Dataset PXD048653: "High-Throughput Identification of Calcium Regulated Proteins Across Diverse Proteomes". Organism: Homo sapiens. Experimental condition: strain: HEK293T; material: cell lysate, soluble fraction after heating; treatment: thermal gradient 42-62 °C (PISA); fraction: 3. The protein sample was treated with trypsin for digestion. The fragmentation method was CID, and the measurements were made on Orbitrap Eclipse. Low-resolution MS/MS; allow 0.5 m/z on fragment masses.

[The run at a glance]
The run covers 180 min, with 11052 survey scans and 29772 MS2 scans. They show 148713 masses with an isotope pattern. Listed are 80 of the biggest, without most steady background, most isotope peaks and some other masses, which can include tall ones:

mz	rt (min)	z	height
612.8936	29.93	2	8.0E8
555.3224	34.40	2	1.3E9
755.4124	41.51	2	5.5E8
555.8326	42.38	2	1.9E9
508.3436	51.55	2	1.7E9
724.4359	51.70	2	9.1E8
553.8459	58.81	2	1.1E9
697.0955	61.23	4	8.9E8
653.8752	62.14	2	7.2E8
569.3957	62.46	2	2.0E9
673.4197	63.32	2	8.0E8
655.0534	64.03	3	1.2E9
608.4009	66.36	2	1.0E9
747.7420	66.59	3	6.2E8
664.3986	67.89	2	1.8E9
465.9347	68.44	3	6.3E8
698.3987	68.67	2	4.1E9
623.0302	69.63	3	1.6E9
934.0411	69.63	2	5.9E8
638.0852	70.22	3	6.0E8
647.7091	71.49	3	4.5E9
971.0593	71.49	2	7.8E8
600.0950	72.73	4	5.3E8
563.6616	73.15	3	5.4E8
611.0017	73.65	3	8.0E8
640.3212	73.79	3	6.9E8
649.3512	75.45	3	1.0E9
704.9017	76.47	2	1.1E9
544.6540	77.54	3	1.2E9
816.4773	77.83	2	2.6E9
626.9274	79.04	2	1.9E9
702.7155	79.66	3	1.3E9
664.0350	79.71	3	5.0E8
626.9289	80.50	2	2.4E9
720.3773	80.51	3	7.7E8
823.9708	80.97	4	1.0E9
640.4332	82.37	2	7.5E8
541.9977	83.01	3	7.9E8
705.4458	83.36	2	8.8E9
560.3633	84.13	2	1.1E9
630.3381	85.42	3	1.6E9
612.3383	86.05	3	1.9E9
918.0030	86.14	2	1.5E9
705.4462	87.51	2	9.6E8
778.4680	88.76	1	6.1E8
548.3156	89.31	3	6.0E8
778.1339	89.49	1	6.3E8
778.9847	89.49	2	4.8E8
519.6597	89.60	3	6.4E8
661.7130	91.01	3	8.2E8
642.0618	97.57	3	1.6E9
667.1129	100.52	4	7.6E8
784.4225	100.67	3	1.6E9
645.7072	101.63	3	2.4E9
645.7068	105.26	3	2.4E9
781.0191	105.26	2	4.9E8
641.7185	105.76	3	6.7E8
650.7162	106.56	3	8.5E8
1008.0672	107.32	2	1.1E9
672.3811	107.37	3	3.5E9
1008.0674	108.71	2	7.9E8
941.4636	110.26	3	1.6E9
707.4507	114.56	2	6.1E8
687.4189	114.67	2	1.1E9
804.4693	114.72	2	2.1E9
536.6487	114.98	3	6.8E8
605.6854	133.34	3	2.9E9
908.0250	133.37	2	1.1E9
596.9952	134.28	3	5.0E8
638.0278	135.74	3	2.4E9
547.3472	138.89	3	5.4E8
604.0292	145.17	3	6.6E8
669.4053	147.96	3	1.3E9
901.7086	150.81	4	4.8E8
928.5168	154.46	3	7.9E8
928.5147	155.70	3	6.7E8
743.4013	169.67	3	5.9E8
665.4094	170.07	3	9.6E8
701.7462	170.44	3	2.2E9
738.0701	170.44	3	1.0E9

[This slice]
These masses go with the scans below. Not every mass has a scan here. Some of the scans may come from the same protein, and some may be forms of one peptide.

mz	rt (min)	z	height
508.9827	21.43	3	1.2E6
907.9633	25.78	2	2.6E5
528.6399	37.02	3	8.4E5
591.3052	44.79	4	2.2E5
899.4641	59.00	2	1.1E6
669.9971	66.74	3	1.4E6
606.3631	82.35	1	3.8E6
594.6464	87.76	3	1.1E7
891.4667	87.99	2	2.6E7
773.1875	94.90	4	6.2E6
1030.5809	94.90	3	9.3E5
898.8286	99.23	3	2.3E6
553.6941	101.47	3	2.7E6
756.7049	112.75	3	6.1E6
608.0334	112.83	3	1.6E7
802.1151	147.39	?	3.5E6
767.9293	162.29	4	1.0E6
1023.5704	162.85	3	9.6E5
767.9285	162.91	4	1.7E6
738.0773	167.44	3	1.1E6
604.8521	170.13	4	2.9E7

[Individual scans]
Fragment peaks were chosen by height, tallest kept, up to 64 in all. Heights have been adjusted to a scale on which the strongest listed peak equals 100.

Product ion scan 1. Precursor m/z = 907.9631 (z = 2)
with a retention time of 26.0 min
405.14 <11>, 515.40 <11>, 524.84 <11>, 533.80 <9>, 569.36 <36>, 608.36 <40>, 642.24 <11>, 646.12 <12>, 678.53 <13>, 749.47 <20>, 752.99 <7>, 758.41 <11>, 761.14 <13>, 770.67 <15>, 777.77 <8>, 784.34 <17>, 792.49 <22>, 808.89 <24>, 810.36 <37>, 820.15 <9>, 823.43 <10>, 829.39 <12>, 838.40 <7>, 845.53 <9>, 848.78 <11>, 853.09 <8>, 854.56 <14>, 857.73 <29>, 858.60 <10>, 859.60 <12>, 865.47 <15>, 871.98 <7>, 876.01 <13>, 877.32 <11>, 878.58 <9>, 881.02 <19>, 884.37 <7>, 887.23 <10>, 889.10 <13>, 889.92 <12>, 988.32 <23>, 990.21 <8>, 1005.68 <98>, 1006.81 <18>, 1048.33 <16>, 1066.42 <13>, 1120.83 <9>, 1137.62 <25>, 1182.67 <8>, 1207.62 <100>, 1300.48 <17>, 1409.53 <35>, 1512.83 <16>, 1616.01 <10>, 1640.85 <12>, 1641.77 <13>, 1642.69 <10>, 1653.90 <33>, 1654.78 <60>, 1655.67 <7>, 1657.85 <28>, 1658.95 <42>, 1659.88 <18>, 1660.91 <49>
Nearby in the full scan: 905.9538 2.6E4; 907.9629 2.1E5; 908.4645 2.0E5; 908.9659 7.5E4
Peptide call: [+304.2071]-TSDSDQQAYLVQR
Assignment confidence: firm, 99%
Not ruled out: -
Protein: Optineurin (OPTN, Q96CV9)
Interpreted peaks:
m/z 515.40: y4
m/z 608.36: b3
m/z 678.53: y5
m/z 749.47: y6
m/z 792.49: b5-H2O
m/z 810.36: b5
m/z 877.32: y7
m/z 1005.68: y8
m/z 1006.81: y8 13C
m/z 1066.42: b7
m/z 1137.62: b8
m/z 1207.62: y10
m/z 1300.48: b9
m/z 1409.53: y12
m/z 1512.83: b11
m/z 1640.85: b12
m/z 1641.77: b12 13C

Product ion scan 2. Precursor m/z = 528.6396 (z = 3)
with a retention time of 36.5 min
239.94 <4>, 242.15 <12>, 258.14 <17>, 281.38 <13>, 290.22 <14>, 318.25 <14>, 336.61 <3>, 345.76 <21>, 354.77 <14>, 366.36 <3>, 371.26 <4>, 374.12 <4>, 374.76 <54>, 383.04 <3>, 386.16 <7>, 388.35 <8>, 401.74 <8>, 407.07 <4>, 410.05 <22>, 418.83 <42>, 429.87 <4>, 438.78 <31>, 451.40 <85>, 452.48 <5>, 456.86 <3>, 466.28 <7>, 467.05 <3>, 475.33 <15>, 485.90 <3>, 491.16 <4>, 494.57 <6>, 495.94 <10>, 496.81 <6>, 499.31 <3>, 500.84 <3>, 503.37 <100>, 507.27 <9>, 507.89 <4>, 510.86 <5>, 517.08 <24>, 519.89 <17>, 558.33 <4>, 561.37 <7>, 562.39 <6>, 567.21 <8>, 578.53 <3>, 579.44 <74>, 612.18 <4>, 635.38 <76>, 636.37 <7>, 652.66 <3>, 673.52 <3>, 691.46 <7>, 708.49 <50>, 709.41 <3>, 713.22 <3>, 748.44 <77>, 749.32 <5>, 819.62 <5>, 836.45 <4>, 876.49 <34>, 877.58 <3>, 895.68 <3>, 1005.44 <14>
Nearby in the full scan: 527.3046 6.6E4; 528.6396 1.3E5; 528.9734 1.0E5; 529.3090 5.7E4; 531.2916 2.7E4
Peptide call: [+304.2071]-AMQIQEQK[+304.2071]
Assignment confidence: firm, 99%
Not ruled out: -
Protein: Structural maintenance of chromosomes protein 4 (SMC4, Q9NTJ3)
Interpreted peaks:
m/z 290.22: y2^2
m/z 318.25: b3^2
m/z 354.77: y3^2
m/z 374.76: b4^2
m/z 418.83: y4^2
m/z 438.78: b5^2
m/z 451.40: y1
m/z 452.48: y1 13C
m/z 475.33: y5^2
m/z 503.37: b6^2
m/z 507.27: b2
m/z 561.37: y2-H2O
m/z 579.44: y2
m/z 635.38: b3
m/z 636.37: b3 13C
m/z 708.49: y3
m/z 709.41: y3 13C
m/z 748.44: b4
m/z 749.32: b4 13C
m/z 836.45: y4
m/z 876.49: b5
m/z 877.58: b5 13C
m/z 1005.44: b6

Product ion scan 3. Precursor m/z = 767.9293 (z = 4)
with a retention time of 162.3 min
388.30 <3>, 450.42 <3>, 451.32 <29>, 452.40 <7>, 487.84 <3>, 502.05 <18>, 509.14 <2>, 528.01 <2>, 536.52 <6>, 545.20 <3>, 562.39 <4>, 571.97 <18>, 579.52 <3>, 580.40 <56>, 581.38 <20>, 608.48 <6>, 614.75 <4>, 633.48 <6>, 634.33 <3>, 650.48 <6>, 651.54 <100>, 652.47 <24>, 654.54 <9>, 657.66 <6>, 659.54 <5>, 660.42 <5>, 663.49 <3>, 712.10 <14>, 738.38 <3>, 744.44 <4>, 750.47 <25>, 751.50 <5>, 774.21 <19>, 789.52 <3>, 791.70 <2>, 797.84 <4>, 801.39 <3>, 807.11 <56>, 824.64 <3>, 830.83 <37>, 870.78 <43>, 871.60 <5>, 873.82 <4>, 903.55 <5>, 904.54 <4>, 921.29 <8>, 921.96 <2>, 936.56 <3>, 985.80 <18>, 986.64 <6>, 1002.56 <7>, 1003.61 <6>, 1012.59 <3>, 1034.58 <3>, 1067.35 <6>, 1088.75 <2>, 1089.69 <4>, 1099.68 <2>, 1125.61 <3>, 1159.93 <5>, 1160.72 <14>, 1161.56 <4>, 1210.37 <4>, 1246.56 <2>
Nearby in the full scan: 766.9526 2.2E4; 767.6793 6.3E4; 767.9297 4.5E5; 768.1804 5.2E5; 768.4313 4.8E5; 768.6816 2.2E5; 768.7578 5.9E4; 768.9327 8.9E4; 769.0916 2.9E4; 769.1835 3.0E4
Peptide call: [+304.2071]-LLEENVSAFK[+304.2071]TEYDAVAEK[+304.2071]
Assignment confidence: firm, 99%
Not ruled out: -
Protein: Structural maintenance of chromosomes protein 4 (SMC4, Q9NTJ3)
Interpreted peaks:
m/z 451.32: y1
m/z 452.40: y1 13C
m/z 502.05: b6^2
m/z 562.39: y2-H2O
m/z 580.40: y2
m/z 581.38: y2 13C
m/z 633.48: y3-H2O
m/z 634.33: y3-H2O 13C
m/z 651.54: y3
m/z 652.47: y3 13C
m/z 654.54: b9^2
m/z 750.47: y4
m/z 751.50: y4 13C
m/z 789.52: b4
m/z 870.78: b10^2
m/z 903.55: b5
m/z 921.29: b11^2
m/z 936.56: y6
m/z 985.80: b12^2
m/z 1002.56: b6
m/z 1003.61: b6 13C
m/z 1089.69: b7
m/z 1099.68: y7
m/z 1160.72: b8
m/z 1161.56: b8 13C

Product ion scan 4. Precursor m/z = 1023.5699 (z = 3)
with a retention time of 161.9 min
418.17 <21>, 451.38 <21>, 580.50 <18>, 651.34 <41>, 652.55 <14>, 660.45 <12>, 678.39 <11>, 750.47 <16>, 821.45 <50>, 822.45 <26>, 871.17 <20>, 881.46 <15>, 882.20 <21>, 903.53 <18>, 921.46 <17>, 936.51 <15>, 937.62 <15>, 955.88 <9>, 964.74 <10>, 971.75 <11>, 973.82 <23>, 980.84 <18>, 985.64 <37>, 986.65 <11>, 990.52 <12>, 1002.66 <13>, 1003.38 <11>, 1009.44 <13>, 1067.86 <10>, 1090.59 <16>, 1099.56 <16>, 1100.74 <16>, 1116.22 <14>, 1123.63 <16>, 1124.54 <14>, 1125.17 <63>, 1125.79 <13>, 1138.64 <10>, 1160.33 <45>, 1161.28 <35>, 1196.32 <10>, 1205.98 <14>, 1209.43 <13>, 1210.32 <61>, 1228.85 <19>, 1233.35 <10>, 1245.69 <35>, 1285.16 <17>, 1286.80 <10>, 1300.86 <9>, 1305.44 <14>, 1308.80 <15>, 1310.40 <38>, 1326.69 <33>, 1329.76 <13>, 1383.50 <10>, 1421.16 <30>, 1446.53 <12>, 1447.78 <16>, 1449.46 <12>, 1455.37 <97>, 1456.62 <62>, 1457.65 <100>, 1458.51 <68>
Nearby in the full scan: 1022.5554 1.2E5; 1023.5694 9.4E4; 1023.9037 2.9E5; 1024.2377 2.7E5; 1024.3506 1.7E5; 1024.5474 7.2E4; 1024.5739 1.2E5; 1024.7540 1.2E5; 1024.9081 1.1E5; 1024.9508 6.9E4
The same neutral mass as scan 3, in a different charge state and at about the same time. Shared peaks include that scan's b11^2, b12^2, y1, y2, y3, y4, y6 and y7.
Peptide call: [+304.2071]-LLEENVSAFK[+304.2071]TEYDAVAEK[+304.2071]
Assignment confidence: firm, 99%
Not ruled out: -
Protein: Structural maintenance of chromosomes protein 4 (SMC4, Q9NTJ3)
Interpreted peaks:
m/z 418.17: b1
m/z 451.38: y1
m/z 580.50: y2
m/z 651.34: y3
m/z 660.45: b3
m/z 750.47: y4
m/z 821.45: y5
m/z 822.45: y5 13C
m/z 881.46: y10^2
m/z 903.53: b5
m/z 921.46: b11^2
m/z 936.51: y6
m/z 985.64: b12^2
m/z 990.52: y12^2
m/z 1002.66: b6
m/z 1099.56: y7
m/z 1160.33: b15^2
m/z 1228.85: y8
m/z 1300.86: b18-H2O^2
m/z 1326.69: y18^2
m/z 1329.76: y9

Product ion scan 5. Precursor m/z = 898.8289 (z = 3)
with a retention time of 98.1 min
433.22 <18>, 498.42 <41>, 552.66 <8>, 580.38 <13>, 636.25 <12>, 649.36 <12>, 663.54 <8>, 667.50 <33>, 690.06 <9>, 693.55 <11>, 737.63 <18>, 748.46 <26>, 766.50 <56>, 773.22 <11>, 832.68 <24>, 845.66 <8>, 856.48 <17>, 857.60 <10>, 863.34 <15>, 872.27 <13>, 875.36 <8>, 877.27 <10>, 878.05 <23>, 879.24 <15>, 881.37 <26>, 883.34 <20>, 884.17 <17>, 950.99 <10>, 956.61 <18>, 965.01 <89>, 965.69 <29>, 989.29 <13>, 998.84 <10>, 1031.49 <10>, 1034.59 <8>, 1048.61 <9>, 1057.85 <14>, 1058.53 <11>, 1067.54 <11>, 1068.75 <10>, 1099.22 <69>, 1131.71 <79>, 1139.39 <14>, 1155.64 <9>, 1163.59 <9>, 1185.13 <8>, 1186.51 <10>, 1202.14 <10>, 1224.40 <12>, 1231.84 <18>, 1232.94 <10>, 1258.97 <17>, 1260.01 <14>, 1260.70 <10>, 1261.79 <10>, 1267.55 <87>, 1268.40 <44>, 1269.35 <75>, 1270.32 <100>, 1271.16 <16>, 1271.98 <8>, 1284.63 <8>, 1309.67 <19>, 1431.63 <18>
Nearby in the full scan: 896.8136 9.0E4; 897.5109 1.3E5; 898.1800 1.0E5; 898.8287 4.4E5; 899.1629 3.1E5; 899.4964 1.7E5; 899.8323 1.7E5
Peptide call: [+304.2071]-QFSVPPAPTRPSC[+57.0215]PAVAEIPLR
Assignment confidence: firm, 99%
Not ruled out: -
Protein: Kinesin-like protein KIF2C (KIF2C, Q99661)
Interpreted peaks:
m/z 433.22: b1
m/z 498.42: y4
m/z 580.38: b2
m/z 649.36: b3-H2O
m/z 667.50: b3
m/z 693.55: b10^2
m/z 748.46: b4-H2O
m/z 766.50: b4
m/z 832.68: y15^2
m/z 965.01: y18^2
m/z 965.69: y9
m/z 1031.49: b7
m/z 1034.59: b17^2
m/z 1058.53: y20^2
m/z 1099.22: b18^2
m/z 1131.71: y21^2
m/z 1155.64: b19^2
m/z 1260.70: b21^2
m/z 1309.67: y12

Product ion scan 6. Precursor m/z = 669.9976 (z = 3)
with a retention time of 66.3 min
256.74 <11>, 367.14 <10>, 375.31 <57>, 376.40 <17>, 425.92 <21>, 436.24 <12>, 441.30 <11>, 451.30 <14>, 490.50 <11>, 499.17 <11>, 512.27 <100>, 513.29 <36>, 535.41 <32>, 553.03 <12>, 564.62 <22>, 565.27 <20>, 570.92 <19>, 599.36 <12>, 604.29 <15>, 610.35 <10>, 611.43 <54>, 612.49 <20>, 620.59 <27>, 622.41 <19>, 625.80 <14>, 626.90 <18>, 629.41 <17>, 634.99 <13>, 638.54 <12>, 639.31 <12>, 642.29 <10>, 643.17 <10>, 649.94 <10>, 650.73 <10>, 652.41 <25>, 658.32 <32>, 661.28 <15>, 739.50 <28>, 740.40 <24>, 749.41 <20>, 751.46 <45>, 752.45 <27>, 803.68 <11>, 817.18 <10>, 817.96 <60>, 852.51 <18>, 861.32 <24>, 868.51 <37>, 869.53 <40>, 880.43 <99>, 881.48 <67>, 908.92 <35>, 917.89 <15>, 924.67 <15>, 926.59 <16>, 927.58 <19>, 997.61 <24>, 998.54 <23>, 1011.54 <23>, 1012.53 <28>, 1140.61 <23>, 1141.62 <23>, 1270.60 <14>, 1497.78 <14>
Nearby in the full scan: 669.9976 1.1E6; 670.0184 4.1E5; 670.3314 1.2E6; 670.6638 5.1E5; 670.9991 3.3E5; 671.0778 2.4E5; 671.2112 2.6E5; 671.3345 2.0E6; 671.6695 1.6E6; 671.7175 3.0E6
Peptide call: [+304.2071]-MVSEEMEEQVHSIR
Assignment confidence: firm, 99%
Not ruled out: -
Protein: Kinesin-like protein KIF2C (KIF2C, Q99661)
Interpreted peaks:
m/z 256.74: y4^2
m/z 375.31: y3
m/z 376.40: y3 13C
m/z 425.92: y7-H2O^2
m/z 436.24: b1
m/z 490.50: y8-H2O^2
m/z 512.27: y4
m/z 513.29: y4 13C
m/z 535.41: b2
m/z 565.27: y9^2
m/z 570.92: b7^2
m/z 611.43: y5
m/z 612.49: y5 13C
m/z 622.41: b3
m/z 629.41: y10^2
m/z 739.50: y6
m/z 751.46: b4
m/z 752.45: b4 13C
m/z 861.32: b12^2
m/z 868.51: y7
m/z 880.43: b5
m/z 881.48: b5 13C
m/z 917.89: b13^2
m/z 997.61: y8
m/z 1011.54: b6
m/z 1140.61: b7

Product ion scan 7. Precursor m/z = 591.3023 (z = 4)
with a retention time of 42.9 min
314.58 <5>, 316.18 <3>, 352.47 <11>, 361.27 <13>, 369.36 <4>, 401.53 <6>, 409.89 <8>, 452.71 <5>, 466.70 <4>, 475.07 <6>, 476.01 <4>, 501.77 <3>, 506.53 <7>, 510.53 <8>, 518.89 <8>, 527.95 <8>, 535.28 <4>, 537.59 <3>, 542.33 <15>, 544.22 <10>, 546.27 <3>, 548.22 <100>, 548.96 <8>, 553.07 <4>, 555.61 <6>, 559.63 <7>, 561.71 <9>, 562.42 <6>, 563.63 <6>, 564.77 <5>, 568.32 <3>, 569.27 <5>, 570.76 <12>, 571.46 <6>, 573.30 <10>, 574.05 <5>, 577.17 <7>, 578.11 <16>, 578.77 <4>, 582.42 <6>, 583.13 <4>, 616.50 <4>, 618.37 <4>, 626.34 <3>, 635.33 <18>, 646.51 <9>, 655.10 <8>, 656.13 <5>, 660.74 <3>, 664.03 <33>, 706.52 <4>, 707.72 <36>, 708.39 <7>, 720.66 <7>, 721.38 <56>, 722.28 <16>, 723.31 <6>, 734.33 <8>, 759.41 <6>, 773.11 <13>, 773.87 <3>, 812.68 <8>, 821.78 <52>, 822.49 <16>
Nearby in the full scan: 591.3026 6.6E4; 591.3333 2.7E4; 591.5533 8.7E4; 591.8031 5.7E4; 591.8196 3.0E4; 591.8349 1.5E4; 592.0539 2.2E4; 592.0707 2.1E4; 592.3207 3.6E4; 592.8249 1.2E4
Peptide call: [+304.2071]-NGNMPMSGNTGENFRK[+304.2071]
Assignment confidence: good, 95%
Not ruled out: -
Protein: Tudor domain-containing protein 7 (TDRD7, Q8NHU6)
Interpreted peaks:
m/z 361.27: b4^2
m/z 548.22: y12^3
m/z 573.30: b3-NH3
m/z 635.33: y8^2
m/z 655.10: b10^2 or y9-H2O^2
m/z 664.03: y9^2
m/z 707.72: y10^2
m/z 721.38: b4
m/z 722.28: b4 13C
m/z 773.11: y11^2
m/z 821.78: y12^2

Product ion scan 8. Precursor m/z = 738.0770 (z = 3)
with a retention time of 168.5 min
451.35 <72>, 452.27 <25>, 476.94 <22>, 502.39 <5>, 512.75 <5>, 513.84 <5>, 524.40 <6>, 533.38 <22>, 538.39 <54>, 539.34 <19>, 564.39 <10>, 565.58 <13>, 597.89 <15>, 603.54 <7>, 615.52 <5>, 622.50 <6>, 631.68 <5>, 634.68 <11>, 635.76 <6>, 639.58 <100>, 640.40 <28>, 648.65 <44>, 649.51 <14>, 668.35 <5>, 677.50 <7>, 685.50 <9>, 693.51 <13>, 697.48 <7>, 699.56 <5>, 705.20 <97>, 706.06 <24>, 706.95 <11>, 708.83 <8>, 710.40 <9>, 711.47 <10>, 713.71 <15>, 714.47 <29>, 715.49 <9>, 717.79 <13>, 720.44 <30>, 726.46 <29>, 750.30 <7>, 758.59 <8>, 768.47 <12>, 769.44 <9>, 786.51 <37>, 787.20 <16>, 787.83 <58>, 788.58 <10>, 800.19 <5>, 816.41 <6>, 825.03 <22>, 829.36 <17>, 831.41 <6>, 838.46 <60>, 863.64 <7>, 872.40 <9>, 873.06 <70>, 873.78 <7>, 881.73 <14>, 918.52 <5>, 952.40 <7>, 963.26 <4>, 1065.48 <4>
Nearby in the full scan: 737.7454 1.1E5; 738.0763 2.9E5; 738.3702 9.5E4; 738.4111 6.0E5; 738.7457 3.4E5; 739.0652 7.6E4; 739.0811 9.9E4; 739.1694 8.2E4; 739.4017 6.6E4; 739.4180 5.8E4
Peptide call: [+304.2071]-LTSQAFIETMFTSK[+304.2071]
Assignment confidence: good, 90%
Not ruled out: -
Protein: Xaa-Pro aminopeptidase 3 (XPNPEP3, Q9NQH7)
Interpreted peaks:
m/z 451.35: y1
m/z 452.27: y1 13C
m/z 533.38: b7^2
m/z 538.39: y2
m/z 539.34: y2 13C
m/z 597.89: b8^2
m/z 639.58: y3 or b9-H2O^2
m/z 648.65: b9^2
m/z 768.47: y4-H2O
m/z 786.51: y4
m/z 787.83: b11^2
m/z 881.73: b13^2

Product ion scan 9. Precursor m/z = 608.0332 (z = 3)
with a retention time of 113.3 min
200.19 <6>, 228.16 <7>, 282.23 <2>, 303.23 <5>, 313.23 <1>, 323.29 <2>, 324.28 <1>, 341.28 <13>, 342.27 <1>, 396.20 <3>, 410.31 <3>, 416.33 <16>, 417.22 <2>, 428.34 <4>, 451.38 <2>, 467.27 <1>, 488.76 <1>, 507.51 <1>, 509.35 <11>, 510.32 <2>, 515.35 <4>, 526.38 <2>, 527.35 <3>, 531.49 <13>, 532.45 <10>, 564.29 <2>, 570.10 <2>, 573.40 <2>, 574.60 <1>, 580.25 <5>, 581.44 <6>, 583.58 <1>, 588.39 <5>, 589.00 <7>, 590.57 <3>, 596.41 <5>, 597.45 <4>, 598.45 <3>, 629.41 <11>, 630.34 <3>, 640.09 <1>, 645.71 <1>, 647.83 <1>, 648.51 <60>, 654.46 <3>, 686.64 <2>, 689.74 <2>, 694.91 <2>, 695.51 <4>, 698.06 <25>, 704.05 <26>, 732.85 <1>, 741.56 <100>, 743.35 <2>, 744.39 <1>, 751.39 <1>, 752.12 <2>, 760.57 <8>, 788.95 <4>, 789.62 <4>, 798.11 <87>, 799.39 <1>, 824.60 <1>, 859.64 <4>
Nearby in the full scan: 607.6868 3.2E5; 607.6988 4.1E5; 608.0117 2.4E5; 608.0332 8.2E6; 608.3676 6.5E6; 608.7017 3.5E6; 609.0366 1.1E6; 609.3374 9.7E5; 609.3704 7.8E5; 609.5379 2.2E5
Peptide call: NLLSVAYK[+304.2071]NVIGAR
Assignment confidence: firm, 99%
Not ruled out: -
Protein: 14-3-3 protein epsilon (YWHAE, P62258)
Interpreted peaks:
m/z 200.19: a2
m/z 303.23: y3
m/z 323.29: b3-H2O
m/z 341.28: b3
m/z 410.31: b4-H2O
m/z 416.33: y4
m/z 417.22: y4 13C
m/z 428.34: b4
m/z 509.35: b5-H2O
m/z 510.32: b5-H2O 13C
m/z 515.35: y5
m/z 527.35: b5
m/z 531.49: y7^2
m/z 581.44: b6-NH3
m/z 629.41: y6
m/z 630.34: y6 13C
m/z 648.51: y9^2
m/z 654.46: b9^2
m/z 698.06: y10^2
m/z 704.05: b10^2
m/z 741.56: y11^2
m/z 760.57: b11^2
m/z 798.11: y12^2

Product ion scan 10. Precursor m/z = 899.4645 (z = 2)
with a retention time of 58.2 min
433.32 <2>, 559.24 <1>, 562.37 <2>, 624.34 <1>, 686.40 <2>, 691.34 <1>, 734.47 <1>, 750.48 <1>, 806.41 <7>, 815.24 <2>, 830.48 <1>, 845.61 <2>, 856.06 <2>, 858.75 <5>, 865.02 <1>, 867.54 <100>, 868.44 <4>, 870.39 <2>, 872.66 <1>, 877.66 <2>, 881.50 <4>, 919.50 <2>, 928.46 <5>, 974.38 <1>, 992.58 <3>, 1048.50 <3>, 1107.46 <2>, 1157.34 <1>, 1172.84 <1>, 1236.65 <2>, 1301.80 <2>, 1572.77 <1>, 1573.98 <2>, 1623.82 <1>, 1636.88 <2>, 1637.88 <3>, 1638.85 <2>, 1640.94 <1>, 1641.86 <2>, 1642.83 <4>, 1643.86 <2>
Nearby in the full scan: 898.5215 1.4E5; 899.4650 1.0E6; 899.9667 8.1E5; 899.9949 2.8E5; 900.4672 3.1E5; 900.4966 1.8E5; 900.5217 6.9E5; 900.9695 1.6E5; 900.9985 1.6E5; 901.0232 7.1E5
Peptide call: [+304.2071]-QEEDLETM[+15.9949]TILR
Assignment confidence: good, 90%
Not ruled out: -
Protein: Optineurin (OPTN, Q96CV9)
Interpreted peaks:
m/z 433.32: b1
m/z 562.37: b2
m/z 806.41: b4
m/z 919.50: b5
m/z 992.58: y8
m/z 1048.50: b6
m/z 1107.46: y9
m/z 1623.82: b11

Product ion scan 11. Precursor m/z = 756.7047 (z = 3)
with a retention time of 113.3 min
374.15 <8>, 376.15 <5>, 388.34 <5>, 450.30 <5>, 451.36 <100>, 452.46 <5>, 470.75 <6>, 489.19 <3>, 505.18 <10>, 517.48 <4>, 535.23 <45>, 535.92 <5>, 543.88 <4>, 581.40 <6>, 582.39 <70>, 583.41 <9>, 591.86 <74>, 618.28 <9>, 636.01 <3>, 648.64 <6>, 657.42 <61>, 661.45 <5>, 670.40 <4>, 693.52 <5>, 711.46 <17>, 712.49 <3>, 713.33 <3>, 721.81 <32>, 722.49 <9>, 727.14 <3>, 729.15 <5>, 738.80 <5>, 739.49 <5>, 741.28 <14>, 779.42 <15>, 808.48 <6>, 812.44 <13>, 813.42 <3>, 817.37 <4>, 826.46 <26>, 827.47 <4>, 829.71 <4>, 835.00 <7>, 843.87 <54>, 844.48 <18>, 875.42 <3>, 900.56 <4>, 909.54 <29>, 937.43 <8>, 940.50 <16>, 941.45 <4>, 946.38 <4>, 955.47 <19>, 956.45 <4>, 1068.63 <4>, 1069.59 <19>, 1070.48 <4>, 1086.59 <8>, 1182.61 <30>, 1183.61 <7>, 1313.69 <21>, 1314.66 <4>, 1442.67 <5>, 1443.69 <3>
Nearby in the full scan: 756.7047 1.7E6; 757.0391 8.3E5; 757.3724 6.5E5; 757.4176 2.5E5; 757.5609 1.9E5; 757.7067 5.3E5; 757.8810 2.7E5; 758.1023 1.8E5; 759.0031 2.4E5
Peptide call: [+304.2071]-DYSAAQELMEDEMK[+304.2071]
Assignment confidence: firm, 99%
Not ruled out: -
Protein: Tudor domain-containing protein 7 (TDRD7, Q8NHU6)
Interpreted peaks:
m/z 451.36: y1
m/z 452.46: y1 13C
m/z 535.23: b7^2
m/z 543.88: y6^2
m/z 582.39: y2
m/z 591.86: b8^2
m/z 657.42: b9^2
m/z 670.40: b3
m/z 693.52: y3-H2O
m/z 711.46: y3
m/z 712.49: y3 13C
m/z 721.81: b10^2
m/z 741.28: b4
m/z 779.42: b11^2
m/z 808.48: y4-H2O
m/z 812.44: b5
m/z 813.42: b5 13C
m/z 826.46: y4
m/z 827.47: y4 13C
m/z 843.87: b12^2 or y12^2
m/z 900.56: b13-H2O^2
m/z 909.54: b13^2
m/z 937.43: y5-H2O
m/z 940.50: b6
m/z 941.45: b6 13C
m/z 955.47: y5
m/z 956.45: y5 13C
m/z 1068.63: y6-H2O
m/z 1069.59: b7
m/z 1070.48: b7 13C
m/z 1086.59: y6
m/z 1182.61: b8
m/z 1183.61: b8 13C
m/z 1313.69: b9
m/z 1314.66: b9 13C
m/z 1442.67: b10
m/z 1443.69: b10 13C

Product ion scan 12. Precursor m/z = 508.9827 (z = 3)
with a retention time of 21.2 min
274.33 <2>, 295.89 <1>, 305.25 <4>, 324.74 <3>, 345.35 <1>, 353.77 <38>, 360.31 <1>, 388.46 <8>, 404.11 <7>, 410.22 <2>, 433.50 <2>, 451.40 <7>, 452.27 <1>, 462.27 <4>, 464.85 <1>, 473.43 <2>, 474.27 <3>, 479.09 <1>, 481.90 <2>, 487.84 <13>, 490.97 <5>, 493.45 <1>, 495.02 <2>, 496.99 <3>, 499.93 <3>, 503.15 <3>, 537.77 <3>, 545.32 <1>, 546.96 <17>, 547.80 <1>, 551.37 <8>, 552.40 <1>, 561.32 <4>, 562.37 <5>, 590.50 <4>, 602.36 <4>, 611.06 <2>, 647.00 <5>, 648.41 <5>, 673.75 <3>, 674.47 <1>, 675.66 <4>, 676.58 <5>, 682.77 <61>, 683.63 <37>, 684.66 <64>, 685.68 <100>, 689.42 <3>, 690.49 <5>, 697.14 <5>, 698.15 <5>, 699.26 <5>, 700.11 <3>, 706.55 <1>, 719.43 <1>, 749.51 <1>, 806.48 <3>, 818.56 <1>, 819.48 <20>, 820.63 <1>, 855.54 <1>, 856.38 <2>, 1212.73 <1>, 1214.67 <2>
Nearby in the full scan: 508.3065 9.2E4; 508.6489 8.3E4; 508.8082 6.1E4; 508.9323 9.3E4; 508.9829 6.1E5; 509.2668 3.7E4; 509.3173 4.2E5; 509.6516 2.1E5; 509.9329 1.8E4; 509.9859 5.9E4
Peptide call: [+304.2071]-VSAQEVRK[+304.2071]
Assignment confidence: firm, 99%
Not ruled out: -
Protein: Ezrin (EZR, P15311)
Interpreted peaks:
m/z 353.77: y3^2
m/z 404.11: b1
m/z 451.40: y1
m/z 452.27: y1 13C
m/z 503.15: precursor-H2O^3
m/z 537.77: b7^2
m/z 561.32: y7^2
m/z 562.37: b3
m/z 590.50: y2-NH3
m/z 689.42: y3-NH3
m/z 690.49: b4
m/z 819.48: b5
m/z 820.63: b5 13C

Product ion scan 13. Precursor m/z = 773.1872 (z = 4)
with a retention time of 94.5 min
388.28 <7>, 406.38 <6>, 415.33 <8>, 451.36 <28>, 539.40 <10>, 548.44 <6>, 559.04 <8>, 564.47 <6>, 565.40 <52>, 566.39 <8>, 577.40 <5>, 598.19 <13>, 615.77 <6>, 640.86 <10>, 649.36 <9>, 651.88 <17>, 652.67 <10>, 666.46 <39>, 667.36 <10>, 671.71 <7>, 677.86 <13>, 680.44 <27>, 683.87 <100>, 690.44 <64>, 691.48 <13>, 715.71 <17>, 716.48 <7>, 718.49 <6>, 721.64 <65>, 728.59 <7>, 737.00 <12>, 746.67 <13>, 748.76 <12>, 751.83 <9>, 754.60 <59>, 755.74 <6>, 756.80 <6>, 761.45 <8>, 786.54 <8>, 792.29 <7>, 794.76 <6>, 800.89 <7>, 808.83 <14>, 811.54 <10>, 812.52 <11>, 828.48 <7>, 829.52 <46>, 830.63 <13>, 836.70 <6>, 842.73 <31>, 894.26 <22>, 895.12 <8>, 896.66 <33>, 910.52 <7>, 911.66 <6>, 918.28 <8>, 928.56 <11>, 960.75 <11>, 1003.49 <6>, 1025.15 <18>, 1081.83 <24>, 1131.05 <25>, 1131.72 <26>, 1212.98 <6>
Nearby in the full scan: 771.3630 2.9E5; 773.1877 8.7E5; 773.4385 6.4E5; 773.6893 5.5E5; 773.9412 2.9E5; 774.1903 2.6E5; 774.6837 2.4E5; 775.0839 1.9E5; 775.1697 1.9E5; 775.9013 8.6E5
Peptide call: [+304.2071]-NSAIPSELNEK[+304.2071]QELVYTNK[+304.2071]
Assignment confidence: firm, 99%
Not ruled out: -
Protein: Optineurin (OPTN, Q96CV9)
Interpreted peaks:
m/z 415.33: y4^2
m/z 451.36: y1
m/z 548.44: y2-NH3
m/z 565.40: y2
m/z 566.39: y2 13C
m/z 577.40: b3
m/z 666.46: y3
m/z 667.36: y3 13C
m/z 680.44: b10^2
m/z 690.44: b4
m/z 691.48: b4 13C
m/z 811.54: y4-H2O
m/z 812.52: y4-NH3
m/z 829.52: y4
m/z 830.63: y4 13C
m/z 896.66: b11^2
m/z 910.52: y5-H2O
m/z 928.56: y5
m/z 960.75: b12^2
m/z 1003.49: b7
m/z 1025.15: b13^2
m/z 1081.83: b14^2
m/z 1131.05: b15^2
m/z 1212.98: b16^2

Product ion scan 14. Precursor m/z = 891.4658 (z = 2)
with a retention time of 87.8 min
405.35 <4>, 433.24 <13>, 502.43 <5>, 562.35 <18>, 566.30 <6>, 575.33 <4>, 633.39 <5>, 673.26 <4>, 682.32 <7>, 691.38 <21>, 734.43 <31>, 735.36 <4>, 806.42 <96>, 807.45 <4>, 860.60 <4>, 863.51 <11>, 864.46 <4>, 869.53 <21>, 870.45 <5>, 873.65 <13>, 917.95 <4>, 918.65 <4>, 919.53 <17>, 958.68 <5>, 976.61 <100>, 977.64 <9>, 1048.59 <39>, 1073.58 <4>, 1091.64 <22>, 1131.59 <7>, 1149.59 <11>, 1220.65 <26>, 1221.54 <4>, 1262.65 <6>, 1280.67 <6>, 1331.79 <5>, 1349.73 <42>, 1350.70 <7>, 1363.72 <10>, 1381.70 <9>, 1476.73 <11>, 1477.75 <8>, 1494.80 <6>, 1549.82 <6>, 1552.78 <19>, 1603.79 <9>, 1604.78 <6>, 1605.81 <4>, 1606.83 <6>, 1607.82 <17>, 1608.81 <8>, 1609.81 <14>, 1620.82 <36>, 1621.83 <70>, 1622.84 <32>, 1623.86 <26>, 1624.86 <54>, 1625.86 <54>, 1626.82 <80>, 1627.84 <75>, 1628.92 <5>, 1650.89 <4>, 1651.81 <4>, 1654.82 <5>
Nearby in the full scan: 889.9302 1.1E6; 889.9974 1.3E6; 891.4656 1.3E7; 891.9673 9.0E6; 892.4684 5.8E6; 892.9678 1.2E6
Compared with scan 10, this peptide measures about 16.00 Da lighter. The peaks in common include scan 10's b1, b2, b4, b5 and b6. Shifted by that mass: that scan's b11 to 1607.82, y8 to 976.61, y9 to 1091.64.
Peptide call: [+304.2071]-QEEDLETMTILR
Assignment confidence: firm, 99%
Not ruled out: -
Protein: Optineurin (OPTN, Q96CV9)
Interpreted peaks:
m/z 405.35: a1
m/z 433.24: b1
m/z 502.43: y4
m/z 562.35: b2
m/z 633.39: y5
m/z 673.26: b3-H2O
m/z 691.38: b3
m/z 734.43: y6
m/z 735.36: y6 13C
m/z 806.42: b4
m/z 807.45: b4 13C
m/z 863.51: y7
m/z 864.46: y7 13C
m/z 919.53: b5
m/z 958.68: y8-H2O
m/z 976.61: y8
m/z 977.64: y8 13C
m/z 1048.59: b6
m/z 1073.58: y9-H2O
m/z 1091.64: y9
m/z 1131.59: b7-H2O
m/z 1149.59: b7
m/z 1220.65: y10
m/z 1221.54: y10 13C
m/z 1262.65: b8-H2O
m/z 1280.67: b8
m/z 1331.79: y11-H2O
m/z 1349.73: y11
m/z 1350.70: y11 13C
m/z 1363.72: b9-H2O
m/z 1381.70: b9
m/z 1476.73: b10-H2O
m/z 1494.80: b10
m/z 1607.82: b11
m/z 1608.81: b11 13C

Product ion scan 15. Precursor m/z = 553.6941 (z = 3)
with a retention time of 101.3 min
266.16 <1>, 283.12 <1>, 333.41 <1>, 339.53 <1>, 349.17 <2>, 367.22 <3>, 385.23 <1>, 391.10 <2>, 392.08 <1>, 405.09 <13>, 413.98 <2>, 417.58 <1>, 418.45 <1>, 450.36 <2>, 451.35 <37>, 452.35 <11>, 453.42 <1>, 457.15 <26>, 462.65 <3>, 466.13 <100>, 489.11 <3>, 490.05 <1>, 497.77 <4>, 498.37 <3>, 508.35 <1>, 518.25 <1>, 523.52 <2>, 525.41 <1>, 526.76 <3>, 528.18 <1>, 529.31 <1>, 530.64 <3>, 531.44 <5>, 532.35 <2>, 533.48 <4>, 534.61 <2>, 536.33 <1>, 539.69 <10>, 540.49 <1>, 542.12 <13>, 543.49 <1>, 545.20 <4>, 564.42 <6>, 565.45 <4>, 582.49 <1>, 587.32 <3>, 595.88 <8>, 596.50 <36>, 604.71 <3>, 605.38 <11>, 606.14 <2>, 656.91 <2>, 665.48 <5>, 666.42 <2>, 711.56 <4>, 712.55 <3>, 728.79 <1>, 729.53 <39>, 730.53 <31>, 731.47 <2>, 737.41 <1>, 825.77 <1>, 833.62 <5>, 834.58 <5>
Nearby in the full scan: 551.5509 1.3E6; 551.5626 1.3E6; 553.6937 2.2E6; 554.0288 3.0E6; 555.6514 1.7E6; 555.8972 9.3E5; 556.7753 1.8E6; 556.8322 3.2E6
Peptide call: [+304.2071]-ILPTPPATLK[+304.2071]
Assignment confidence: firm, 99%
Not ruled out: -
Protein: Inositol hexakisphosphate and diphosphoinositol-pentakisphosphate kinase 2 (PPIP5K2, O43314)
Interpreted peaks:
m/z 405.09: b5-H2O^2
m/z 451.35: y1
m/z 452.35: y1 13C
m/z 457.15: y6-H2O^2 or y6-NH3^2
m/z 466.13: y6^2
m/z 531.44: b2
m/z 532.35: b2 13C
m/z 539.69: b8-H2O^2
m/z 564.42: y2
m/z 595.88: b9-H2O^2
m/z 665.48: y3
m/z 666.42: y3 13C
m/z 711.56: b4-H2O
m/z 729.53: b4
m/z 833.62: y5

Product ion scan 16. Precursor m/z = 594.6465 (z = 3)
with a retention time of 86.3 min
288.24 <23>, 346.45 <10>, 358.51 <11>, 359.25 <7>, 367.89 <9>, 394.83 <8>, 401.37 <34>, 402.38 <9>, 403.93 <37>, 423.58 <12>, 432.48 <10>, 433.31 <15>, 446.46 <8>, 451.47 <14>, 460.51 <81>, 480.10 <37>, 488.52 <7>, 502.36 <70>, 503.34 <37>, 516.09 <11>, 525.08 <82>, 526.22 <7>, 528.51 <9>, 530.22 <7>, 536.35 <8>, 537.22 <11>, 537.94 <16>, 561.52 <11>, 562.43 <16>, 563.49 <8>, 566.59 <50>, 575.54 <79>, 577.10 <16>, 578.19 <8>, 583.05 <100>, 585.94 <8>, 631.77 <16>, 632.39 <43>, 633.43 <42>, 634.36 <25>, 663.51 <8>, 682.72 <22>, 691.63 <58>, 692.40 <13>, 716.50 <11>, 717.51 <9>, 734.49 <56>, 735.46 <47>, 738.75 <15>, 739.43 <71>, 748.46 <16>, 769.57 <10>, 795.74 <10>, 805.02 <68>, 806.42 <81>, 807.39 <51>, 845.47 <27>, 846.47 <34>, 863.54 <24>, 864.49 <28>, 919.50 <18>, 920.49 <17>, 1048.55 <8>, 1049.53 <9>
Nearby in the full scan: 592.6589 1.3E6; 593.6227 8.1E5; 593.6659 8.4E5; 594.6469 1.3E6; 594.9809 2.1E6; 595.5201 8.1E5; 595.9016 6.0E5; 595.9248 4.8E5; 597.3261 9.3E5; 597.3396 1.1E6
Same neutral mass as scan 14, at another charge, but 2 min earlier. Shared peaks include that scan's b2, b4, b5, b6, y4, y5, y6 and y7.
Peptide call: [+304.2071]-QEEDLETMTILR
Assignment confidence: firm, 99%
Not ruled out: -
Protein: Optineurin (OPTN, Q96CV9)
Interpreted peaks:
m/z 288.24: y2
m/z 367.89: y6^2
m/z 401.37: y3
m/z 402.38: y3 13C
m/z 432.48: y7^2
m/z 433.31: b1
m/z 502.36: y4
m/z 525.08: b6^2
m/z 562.43: b2
m/z 563.49: b2 13C
m/z 575.54: b7^2
m/z 633.43: y5
m/z 663.51: a3
m/z 691.63: b9^2
m/z 716.50: y6-H2O
m/z 734.49: y6
m/z 806.42: b4
m/z 807.39: b4 13C
m/z 845.47: y7-H2O
m/z 863.54: y7
m/z 919.50: b5
m/z 1048.55: b6

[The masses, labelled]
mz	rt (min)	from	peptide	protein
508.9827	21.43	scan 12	[+304.2071]-VSAQEVRK[+304.2071]	EZR
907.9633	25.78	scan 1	[+304.2071]-TSDSDQQAYLVQR	OPTN
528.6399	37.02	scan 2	[+304.2071]-AMQIQEQK[+304.2071]	SMC4
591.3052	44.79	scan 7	[+304.2071]-NGNMPMSGNTGENFRK[+304.2071]	TDRD7
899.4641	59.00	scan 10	[+304.2071]-QEEDLETM[+15.9949]TILR	OPTN
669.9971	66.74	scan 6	[+304.2071]-MVSEEMEEQVHSIR	KIF2C
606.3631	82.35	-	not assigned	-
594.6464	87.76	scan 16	[+304.2071]-QEEDLETMTILR	OPTN
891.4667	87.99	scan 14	[+304.2071]-QEEDLETMTILR	OPTN
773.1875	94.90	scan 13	[+304.2071]-NSAIPSELNEK[+304.2071]QELVYTNK[+304.2071]	OPTN
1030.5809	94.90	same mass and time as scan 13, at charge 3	[+304.2071]-NSAIPSELNEK[+304.2071]QELVYTNK[+304.2071]	OPTN
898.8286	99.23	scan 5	[+304.2071]-QFSVPPAPTRPSC[+57.0215]PAVAEIPLR	KIF2C
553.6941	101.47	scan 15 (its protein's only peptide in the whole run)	[+304.2071]-ILPTPPATLK[+304.2071]	PPIP5K2 (rests on one peptide)
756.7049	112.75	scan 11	[+304.2071]-DYSAAQELMEDEMK[+304.2071]	TDRD7
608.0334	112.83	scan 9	NLLSVAYK[+304.2071]NVIGAR	YWHAE
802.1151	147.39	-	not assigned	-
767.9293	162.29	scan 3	[+304.2071]-LLEENVSAFK[+304.2071]TEYDAVAEK[+304.2071]	SMC4
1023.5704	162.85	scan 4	[+304.2071]-LLEENVSAFK[+304.2071]TEYDAVAEK[+304.2071]	SMC4
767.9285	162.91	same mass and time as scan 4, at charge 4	[+304.2071]-LLEENVSAFK[+304.2071]TEYDAVAEK[+304.2071]	SMC4
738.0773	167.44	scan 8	[+304.2071]-LTSQAFIETMFTSK[+304.2071]	XPNPEP3
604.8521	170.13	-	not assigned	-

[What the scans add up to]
- Scans 1, 10, 13, 14 and 16: 3 peptides of Optineurin (OPTN, Q96CV9). These scans cover residues 341-359, 454-465 and 525-537 of its 577 residues.
- Scans 2, 3 and 4: 2 peptides of Structural maintenance of chromosomes protein 4 (SMC4, Q9NTJ3). These scans cover residues 790-797 and 858-876 of its 1288 residues.
- Scans 5 and 6: 2 peptides of Kinesin-like protein KIF2C (KIF2C, Q99661). These scans cover residues 142-177 of its 725 residues.
- Scans 7 and 11: 2 peptides of Tudor domain-containing protein 7 (TDRD7, Q8NHU6). These scans cover residues 486-499 and 864-879 of its 1098 residues.